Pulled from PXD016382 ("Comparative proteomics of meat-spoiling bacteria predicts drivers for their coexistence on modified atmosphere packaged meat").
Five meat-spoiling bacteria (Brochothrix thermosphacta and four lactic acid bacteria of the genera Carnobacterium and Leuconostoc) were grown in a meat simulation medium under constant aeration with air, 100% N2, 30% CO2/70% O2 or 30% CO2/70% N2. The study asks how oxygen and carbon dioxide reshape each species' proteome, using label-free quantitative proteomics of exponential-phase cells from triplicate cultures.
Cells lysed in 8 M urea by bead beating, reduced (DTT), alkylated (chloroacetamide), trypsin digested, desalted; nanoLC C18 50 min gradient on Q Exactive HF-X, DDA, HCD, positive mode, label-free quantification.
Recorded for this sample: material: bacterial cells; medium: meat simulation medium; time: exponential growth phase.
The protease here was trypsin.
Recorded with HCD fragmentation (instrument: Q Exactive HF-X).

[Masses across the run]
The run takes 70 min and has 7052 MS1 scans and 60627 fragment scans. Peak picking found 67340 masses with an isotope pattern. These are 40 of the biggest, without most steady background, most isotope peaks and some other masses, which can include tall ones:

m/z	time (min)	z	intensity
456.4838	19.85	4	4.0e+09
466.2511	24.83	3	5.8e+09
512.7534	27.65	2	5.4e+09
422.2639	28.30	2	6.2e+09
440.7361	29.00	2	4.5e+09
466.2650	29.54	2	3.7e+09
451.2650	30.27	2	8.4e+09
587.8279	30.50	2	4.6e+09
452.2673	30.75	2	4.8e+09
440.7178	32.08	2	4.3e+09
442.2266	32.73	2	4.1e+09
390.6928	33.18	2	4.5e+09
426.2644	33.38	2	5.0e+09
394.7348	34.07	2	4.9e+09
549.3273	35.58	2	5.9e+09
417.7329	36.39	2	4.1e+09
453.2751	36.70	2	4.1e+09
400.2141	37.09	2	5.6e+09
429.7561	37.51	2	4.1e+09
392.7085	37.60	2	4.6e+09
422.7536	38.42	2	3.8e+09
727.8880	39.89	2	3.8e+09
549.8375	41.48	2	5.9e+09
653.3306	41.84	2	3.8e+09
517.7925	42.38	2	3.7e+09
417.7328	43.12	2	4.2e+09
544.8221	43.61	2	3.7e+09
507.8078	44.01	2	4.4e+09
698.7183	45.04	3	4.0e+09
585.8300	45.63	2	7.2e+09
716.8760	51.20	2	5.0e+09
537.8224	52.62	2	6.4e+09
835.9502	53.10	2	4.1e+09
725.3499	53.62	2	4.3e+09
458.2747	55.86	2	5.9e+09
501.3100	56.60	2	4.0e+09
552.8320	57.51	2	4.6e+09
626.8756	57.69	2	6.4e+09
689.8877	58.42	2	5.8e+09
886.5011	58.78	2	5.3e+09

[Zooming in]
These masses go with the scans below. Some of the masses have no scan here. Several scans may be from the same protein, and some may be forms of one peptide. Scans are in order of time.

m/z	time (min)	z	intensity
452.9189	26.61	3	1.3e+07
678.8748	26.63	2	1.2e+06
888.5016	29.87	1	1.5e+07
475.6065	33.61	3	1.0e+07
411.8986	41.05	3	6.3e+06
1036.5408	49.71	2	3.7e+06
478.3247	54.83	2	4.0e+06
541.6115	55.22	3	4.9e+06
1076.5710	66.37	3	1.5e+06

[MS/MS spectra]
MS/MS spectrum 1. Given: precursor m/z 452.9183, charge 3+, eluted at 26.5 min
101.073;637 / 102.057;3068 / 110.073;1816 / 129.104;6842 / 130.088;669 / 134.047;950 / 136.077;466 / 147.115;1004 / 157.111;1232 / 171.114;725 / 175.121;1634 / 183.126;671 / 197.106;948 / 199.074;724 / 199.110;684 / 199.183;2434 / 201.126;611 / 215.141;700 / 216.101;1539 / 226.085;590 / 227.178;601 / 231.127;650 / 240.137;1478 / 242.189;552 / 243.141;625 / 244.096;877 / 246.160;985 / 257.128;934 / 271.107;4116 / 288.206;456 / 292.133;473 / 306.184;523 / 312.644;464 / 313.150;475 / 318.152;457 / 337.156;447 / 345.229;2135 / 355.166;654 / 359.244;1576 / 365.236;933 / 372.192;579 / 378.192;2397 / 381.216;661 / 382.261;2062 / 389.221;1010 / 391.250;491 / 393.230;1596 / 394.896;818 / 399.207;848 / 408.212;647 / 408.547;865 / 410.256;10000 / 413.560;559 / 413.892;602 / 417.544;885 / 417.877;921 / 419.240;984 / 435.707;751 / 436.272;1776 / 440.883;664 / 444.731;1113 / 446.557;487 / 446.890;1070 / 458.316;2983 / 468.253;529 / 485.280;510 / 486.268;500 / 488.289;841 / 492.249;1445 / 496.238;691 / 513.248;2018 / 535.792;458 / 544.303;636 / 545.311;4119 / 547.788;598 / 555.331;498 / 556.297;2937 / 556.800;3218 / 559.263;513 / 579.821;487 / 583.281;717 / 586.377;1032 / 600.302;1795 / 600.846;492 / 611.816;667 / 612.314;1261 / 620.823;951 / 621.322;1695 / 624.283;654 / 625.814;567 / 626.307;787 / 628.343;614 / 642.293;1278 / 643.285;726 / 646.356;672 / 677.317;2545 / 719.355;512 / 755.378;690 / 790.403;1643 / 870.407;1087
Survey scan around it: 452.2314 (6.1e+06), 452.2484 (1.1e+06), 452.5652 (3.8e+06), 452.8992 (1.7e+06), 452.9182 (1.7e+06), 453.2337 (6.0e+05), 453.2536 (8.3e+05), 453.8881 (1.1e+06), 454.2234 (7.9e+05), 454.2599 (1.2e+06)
Ions assigned: 101.073 [imm(Q)] | 157.111 [y1-H2O] | 171.114 [a2] | 175.121 [y1] | 199.110 [b2] | 246.160 [y2] | 313.150 [b3] | 345.229 [y3] | 458.316 [y4] | 547.788 [b10-NH3++] | 556.297 [b10++] | 556.800 [b10++ isotope] | 579.821 [y10++] | 586.377 [y5] | 628.343 [y11++]
Ranked matches:
* TPNKDNTQLVAR: 90%
Protein: a variant or close relative of Glycerophosphodiester phosphodiesterase (KIJ12_05930, A0A9Q3XT89)
Probable second peptide in the scan: NEKIDLENKHD (3+, m/z 452.23): 134.047 [y1] | 244.096 [b2] | 271.107 [y2] | 372.192 [b3] | 399.207 [y3] | 485.280 [b4] | 513.248 [y4] | 642.293 [y5] | 755.378 [y6] | 870.407 [y7]

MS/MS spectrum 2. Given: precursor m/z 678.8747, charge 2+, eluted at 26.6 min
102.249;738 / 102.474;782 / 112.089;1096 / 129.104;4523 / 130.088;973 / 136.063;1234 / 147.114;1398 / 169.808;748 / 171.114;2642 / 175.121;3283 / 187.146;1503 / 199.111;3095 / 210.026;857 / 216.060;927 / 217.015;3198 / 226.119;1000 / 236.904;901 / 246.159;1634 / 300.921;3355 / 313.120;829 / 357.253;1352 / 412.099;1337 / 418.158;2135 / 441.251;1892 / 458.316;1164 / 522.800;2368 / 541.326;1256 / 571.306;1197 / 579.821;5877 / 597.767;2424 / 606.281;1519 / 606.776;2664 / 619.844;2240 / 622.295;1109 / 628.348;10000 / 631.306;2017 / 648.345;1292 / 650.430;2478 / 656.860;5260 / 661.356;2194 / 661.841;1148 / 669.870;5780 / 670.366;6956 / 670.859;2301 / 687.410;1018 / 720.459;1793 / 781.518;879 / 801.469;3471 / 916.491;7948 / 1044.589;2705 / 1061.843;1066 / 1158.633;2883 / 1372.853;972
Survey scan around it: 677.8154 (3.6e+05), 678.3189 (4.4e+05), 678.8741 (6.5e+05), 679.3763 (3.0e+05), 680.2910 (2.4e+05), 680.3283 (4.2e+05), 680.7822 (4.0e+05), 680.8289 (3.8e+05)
Same neutral mass as scan 1, at another charge and at about the same time. Recurring here: scan 1's b2, y1, y2, y4, y10++ and y11++.
Ions assigned: 112.089 [imm(R-NH3)] | 171.114 [a2] | 175.121 [y1] | 199.111 [b2] | 246.159 [y2] | 441.251 [b4] | 458.316 [y4] | 522.800 [y9++] | 571.306 [y10-NH3++] | 579.821 [y10++] | 628.348 [y11++] | 669.870 [precursor-H2O++] | 670.366 [precursor-NH3++] | 801.469 [y7] | 916.491 [y8] | 1044.589 [y9] | 1158.633 [y10]
Ranked matches:
* TPNKDNTQLVAR: 99%
Protein: a variant or close relative of Glycerophosphodiester phosphodiesterase (KIJ12_05930, A0A9Q3XT89)

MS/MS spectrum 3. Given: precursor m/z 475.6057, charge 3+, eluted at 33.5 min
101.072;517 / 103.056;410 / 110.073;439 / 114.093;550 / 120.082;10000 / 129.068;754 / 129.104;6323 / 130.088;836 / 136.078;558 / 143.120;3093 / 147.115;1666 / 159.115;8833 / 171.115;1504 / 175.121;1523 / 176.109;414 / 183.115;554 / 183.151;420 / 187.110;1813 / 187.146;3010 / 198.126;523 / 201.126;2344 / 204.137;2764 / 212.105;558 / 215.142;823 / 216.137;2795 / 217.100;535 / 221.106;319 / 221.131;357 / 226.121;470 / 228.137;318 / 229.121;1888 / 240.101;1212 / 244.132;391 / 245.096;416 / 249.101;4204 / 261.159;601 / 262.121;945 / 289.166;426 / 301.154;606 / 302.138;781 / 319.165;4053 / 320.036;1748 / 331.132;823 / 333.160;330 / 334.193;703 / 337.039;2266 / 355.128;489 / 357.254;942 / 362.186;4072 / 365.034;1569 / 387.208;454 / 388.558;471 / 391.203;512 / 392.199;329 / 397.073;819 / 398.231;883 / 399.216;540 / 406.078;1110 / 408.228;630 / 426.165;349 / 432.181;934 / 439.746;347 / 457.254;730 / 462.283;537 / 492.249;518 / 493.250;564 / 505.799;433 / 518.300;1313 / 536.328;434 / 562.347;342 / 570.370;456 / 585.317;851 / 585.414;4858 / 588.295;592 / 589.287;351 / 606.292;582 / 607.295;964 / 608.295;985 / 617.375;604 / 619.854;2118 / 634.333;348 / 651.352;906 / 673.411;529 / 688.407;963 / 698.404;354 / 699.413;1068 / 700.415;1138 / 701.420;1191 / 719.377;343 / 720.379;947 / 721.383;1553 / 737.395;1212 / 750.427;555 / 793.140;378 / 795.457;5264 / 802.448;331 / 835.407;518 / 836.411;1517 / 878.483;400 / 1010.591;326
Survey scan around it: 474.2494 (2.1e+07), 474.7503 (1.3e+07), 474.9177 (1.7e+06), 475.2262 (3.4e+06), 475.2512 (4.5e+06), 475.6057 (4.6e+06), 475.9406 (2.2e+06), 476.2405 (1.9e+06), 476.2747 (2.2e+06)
Ions assigned: 110.073 [imm(H)] | 159.115 [a2] | 175.121 [y1] | 187.110 [b2] | 302.138 [b3] | 398.231 [y7++] | 399.216 [y3] | 462.283 [y8++] | 505.799 [y9++] | 585.317 [y5] | 619.854 [y11++] | 698.404 [y6] | 795.457 [y7] | 1010.591 [y9]
Ranked matches:
* SVDISKPISVSHR: 99%
Protein: Glycerophosphodiester phosphodiesterase (KIJ12_05930, A0A9Q3XT89)

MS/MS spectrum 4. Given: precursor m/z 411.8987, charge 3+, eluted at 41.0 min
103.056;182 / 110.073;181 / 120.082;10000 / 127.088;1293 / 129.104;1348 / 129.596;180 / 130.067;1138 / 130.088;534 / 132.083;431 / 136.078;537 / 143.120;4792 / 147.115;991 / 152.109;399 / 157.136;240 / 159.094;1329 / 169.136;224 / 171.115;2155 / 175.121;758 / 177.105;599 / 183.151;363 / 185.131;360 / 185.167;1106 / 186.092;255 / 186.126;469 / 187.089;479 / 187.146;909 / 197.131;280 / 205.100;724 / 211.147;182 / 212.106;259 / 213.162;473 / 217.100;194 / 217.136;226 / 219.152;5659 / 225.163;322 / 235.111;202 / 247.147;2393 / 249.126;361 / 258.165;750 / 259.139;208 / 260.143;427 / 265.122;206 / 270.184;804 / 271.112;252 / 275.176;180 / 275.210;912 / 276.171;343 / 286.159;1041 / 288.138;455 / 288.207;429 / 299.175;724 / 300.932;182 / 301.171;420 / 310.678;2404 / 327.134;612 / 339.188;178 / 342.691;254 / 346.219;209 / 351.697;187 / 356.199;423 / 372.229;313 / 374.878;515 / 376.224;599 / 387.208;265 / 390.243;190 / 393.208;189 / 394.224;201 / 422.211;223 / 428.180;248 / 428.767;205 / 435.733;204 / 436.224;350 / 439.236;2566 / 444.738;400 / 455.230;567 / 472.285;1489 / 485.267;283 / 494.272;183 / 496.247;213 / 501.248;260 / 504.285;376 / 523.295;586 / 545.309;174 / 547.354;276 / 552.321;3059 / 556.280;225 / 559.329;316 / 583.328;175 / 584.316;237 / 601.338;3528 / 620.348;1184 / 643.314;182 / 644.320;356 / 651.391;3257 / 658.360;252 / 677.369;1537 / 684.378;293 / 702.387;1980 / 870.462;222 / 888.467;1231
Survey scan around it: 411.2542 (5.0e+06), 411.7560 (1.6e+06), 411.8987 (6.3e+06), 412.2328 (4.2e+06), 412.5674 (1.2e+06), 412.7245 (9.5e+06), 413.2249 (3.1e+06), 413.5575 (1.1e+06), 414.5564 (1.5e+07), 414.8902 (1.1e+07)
Ions assigned: 120.082 [imm(F)] | 129.104 [y1-H2O] | 129.596 [y2-NH3++] | 130.088 [y1-NH3] | 147.115 [y1] | 159.094 [imm(W)] | 219.152 [a2] | 247.147 [b2] | 275.210 [y2] | 301.171 [y5++] | 327.134 [PND internal] | 342.691 [y6-H2O++] | 346.219 [b3] | 351.697 [y6++] | 372.229 [y3-H2O] | 387.208 [VWT internal] | 390.243 [y3] | 428.180 [TPND internal] | 435.733 [y7-H2O++] | 436.224 [y7-NH3++] | 444.738 [y7++] | 455.230 [PNDK internal] | 485.267 [y8-H2O++] | 494.272 [y8++] | 504.285 [y4] | 583.328 [y5-H2O] | 584.316 [y5-NH3] | 601.338 [y5] | 684.378 [y6-H2O] | 702.387 [y6] | 870.462 [y7-H2O] | 888.467 [y7]
Ranked matches:
* VFVWTPNDKK: 99%
Protein: Glycerophosphodiester phosphodiesterase (KIJ12_05930, A0A9Q3XT89)
Probable second peptide in the scan: GIVLYTR (2+, m/z 411.25): 171.115 [b2] | 175.121 [y1] | 270.184 [b3] | 276.171 [y2] | 439.236 [y3] | 552.321 [y4] | 651.391 [y5]

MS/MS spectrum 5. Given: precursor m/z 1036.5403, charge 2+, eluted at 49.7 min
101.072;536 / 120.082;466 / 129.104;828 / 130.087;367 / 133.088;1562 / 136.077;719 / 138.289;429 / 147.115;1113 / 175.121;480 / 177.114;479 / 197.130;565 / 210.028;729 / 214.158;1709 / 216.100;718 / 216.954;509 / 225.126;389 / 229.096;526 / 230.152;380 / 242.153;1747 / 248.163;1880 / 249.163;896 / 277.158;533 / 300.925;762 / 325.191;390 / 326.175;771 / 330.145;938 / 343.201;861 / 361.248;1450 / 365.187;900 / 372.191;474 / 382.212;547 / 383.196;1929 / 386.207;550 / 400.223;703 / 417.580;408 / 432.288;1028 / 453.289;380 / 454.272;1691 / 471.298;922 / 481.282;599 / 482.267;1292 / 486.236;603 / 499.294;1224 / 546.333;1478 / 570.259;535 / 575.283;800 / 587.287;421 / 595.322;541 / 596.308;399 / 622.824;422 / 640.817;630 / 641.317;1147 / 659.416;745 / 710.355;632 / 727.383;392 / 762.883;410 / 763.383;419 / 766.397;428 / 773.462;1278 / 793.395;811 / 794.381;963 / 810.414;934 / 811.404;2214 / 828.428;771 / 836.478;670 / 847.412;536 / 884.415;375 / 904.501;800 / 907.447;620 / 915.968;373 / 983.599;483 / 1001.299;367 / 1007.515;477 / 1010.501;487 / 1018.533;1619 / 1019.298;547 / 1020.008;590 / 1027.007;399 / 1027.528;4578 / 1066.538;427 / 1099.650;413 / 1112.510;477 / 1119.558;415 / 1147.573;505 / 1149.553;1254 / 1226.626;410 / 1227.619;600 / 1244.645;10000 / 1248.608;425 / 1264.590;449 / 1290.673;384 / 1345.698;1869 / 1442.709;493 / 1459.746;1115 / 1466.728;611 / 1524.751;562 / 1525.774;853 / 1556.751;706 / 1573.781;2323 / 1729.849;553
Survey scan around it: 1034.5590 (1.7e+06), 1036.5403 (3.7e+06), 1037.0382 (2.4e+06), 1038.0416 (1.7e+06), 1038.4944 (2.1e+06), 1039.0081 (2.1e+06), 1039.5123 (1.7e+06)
Ions assigned: 101.072 [a1] | 129.104 [y1-H2O] | 130.087 [y1-NH3] | 147.115 [y1] | 214.158 [a2] | 216.100 [NT internal] | 225.126 [b2-NH3] | 229.096 [NN internal] | 230.152 [y2-H2O] | 242.153 [b2] | 248.163 [y2] | 325.191 [b3-H2O] | 326.175 [b3-NH3] | 330.145 [NNT internal] | 343.201 [b3] | 361.248 [y3] | 372.191 [TGVN internal] | 382.212 [b4-H2O] | 383.196 [b4-NH3] | 400.223 [b4] | 432.288 [y4] | 471.298 [a5] | 481.282 [b5-H2O] | 482.267 [b5-NH3] | 499.294 [b5] | 546.333 [y5] | 595.322 [b6-H2O] | 596.308 [b6-NH3] | 622.824 [y11++] | 659.416 [y6] | 710.355 [b7-NH3] | 727.383 [b7] | 773.462 [y7] | 810.414 [b8-H2O] | 811.404 [b8-NH3] | 828.428 [b8] | 904.501 [y8] | 907.447 [y17-NH3++] | 915.968 [y17++] | 1018.533 [y9] | 1027.528 [precursor-H2O++] | 1226.626 [y11-H2O] | 1227.619 [y11-NH3] | 1244.645 [y11] | 1345.698 [y12] | 1442.709 [y13-NH3] | 1459.746 [y13] | 1556.751 [y14-NH3] | 1573.781 [y14]
Ranked matches:
* QLTGVNNTPENMNLNALTK: 99%
Protein: Glycerophosphodiester phosphodiesterase (KIJ12_05930, A0A9Q3XT89)

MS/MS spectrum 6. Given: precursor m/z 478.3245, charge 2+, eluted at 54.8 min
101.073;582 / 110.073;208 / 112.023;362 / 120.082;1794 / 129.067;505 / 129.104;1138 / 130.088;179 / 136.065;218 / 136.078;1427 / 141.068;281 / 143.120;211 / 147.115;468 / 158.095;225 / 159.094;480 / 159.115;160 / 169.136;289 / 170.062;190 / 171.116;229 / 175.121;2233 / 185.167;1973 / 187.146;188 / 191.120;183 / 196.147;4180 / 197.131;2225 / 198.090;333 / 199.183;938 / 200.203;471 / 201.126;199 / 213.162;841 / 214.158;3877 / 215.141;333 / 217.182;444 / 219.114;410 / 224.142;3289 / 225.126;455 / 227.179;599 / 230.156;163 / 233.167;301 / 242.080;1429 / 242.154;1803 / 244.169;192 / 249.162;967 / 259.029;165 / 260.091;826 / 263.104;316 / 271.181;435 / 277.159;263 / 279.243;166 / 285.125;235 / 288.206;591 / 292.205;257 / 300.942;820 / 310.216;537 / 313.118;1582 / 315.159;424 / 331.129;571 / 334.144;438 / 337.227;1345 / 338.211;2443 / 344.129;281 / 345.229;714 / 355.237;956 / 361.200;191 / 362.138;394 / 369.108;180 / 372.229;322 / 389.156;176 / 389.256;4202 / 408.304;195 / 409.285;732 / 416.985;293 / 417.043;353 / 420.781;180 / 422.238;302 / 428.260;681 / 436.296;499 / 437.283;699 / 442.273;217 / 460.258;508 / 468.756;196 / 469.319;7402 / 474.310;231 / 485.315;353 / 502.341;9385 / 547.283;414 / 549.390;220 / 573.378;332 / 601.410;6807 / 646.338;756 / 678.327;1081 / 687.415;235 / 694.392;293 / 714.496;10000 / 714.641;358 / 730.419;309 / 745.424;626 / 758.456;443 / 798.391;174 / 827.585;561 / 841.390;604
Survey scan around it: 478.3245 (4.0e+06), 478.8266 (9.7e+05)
Ions assigned: 101.073 [a1] | 158.095 [y1-NH3] | 175.121 [y1] | 185.167 [LV-CO internal] | 187.146 [IT-CO internal] | 197.131 [IT-H2O internal] | 199.183 [LL-CO internal] | 213.162 [LV internal] | 214.158 [a2] | 215.141 [IT internal] | 224.142 [b2-H2O] | 225.126 [b2-NH3] | 227.179 [LL internal] | 242.154 [b2] | 271.181 [y2-NH3] | 288.206 [y2] | 292.205 [y5-H2O++] | 337.227 [b3-H2O] | 338.211 [b3-NH3] | 355.237 [b3] | 372.229 [y3-NH3] | 389.256 [y3] | 436.296 [b4-H2O] | 437.283 [b4-NH3] | 469.319 [precursor-H2O++] | 485.315 [y4-NH3] | 502.341 [y4] | 601.410 [y5] | 714.496 [y6] | 827.585 [y7]
Ranked matches:
* QLLVITLR: 99%
Protein: Glycerophosphodiester phosphodiesterase (KIJ12_05930, A0A9Q3XT89)

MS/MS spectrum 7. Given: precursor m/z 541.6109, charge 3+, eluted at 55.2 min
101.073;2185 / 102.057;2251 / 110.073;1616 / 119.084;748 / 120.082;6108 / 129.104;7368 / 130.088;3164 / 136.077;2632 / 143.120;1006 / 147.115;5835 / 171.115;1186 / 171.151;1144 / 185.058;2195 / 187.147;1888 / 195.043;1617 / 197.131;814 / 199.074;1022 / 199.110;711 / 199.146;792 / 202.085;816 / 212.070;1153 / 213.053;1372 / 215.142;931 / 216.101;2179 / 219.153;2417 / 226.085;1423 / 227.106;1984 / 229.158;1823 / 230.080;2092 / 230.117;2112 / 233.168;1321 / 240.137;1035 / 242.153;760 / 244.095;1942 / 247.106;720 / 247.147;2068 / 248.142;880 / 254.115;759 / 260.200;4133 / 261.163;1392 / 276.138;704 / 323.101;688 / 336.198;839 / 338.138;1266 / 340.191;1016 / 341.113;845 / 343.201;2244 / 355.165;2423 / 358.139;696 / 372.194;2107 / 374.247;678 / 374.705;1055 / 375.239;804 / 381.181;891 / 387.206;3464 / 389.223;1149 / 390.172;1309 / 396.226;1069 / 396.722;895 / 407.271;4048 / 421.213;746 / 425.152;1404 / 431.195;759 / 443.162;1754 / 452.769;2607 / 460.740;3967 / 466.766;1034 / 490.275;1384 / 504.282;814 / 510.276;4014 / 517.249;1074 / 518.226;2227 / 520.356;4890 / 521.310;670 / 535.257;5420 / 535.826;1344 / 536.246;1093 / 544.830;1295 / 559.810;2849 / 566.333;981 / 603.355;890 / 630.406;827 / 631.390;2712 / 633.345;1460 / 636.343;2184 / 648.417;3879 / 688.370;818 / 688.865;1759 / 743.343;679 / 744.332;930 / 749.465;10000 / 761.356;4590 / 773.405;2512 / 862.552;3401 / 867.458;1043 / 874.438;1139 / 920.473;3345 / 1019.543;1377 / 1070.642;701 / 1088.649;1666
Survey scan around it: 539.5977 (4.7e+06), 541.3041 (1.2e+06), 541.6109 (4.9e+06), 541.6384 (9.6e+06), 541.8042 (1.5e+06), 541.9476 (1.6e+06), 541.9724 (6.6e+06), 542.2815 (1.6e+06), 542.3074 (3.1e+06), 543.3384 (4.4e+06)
Ions assigned: 101.073 [imm(Q)] | 110.073 [imm(H)] | 120.082 [imm(F)] | 129.104 [y1-H2O] | 130.088 [y1-NH3] | 147.115 [y1] | 202.085 [a2] | 212.070 [b2-H2O] | 213.053 [b2-NH3] | 230.080 [b2] | 260.200 [y2] | 261.163 [y4++] | 341.113 [b3-NH3] | 358.139 [b3] | 374.247 [y3] | 387.206 [y6++] | 460.740 [y7++] | 510.276 [y8++] | 521.310 [y4] | 559.810 [y9++] | 633.345 [y10++] | 636.343 [y5] | 688.370 [y11-H2O++] | 688.865 [y11-NH3++] | 773.405 [y6] | 920.473 [y7] | 1019.543 [y8]
Ranked matches:
* DNQFVVFHDFNLK: 99%
Protein: Glycerophosphodiester phosphodiesterase (KIJ12_05930, A0A9Q3XT89)

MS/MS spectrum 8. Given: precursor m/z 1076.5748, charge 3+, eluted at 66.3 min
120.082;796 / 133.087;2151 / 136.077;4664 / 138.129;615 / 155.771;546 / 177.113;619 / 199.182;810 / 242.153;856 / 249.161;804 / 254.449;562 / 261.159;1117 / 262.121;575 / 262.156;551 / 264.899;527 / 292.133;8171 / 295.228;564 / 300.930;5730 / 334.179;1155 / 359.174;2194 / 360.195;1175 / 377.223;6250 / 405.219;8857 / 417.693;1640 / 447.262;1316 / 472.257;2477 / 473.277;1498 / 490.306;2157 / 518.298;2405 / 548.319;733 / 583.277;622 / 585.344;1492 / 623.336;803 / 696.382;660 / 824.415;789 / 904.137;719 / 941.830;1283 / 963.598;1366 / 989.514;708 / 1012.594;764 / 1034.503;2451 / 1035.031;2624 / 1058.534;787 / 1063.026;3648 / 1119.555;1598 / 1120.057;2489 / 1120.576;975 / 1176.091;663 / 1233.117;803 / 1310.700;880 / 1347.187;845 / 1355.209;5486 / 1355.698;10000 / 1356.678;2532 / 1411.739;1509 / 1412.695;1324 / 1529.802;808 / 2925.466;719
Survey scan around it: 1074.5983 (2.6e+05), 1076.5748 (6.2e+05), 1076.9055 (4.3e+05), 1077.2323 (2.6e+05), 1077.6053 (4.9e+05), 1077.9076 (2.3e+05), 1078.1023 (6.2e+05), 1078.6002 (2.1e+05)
Ions assigned: 120.082 [imm(F)] | 136.077 [imm(Y)] | 261.159 [y2] | 292.133 [b3] | 334.179 [GYI internal] | 359.174 [PFN internal] | 405.219 [b4] | 447.262 [GYIL internal] | 472.257 [LPFN internal] | 490.306 [a5] | 518.298 [b5] | 585.344 [PFNLI internal] | 824.415 [y7] | 1034.503 [y18++] | 1063.026 [y19++] | 1119.555 [y20++] | 1120.057 [y20++ isotope] | 1176.091 [y21++] | 1233.117 [y22++] | 1411.739 [y25++]
Ranked matches:
* AGYILPFNLIGPPISHSDFYTVEFSTVNK via the M+1 peak: 85%
Protein: Glycerophosphodiester phosphodiesterase (KIJ12_05930, A0A9Q3XT89)

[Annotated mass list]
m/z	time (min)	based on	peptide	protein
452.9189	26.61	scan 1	TPNKDNTQLVAR	a variant or close relative of Glycerophosphodiester phosphodiesterase (A0A9Q3XT89)
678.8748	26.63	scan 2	TPNKDNTQLVAR	a variant or close relative of Glycerophosphodiester phosphodiesterase (A0A9Q3XT89)
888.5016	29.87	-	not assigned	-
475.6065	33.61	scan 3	SVDISKPISVSHR	Glycerophosphodiester phosphodiesterase (A0A9Q3XT89)
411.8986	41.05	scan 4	VFVWTPNDKK	Glycerophosphodiester phosphodiesterase (A0A9Q3XT89)
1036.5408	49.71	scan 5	QLTGVNNTPENMNLNALTK	Glycerophosphodiester phosphodiesterase (A0A9Q3XT89)
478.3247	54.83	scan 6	QLLVITLR	Glycerophosphodiester phosphodiesterase (A0A9Q3XT89)
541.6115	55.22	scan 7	DNQFVVFHDFNLK	Glycerophosphodiester phosphodiesterase (A0A9Q3XT89)
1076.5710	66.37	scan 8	AGYILPFNLIGPPISHSDFYTVEFSTVNK via the M+1 peak	Glycerophosphodiester phosphodiesterase (A0A9Q3XT89)

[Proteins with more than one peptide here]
- Scans 1, 2, 3, 4, 5, 6, 7 and 8: 7 peptides of Glycerophosphodiester phosphodiesterase (KIJ12_05930, A0A9Q3XT89) or of its close relatives.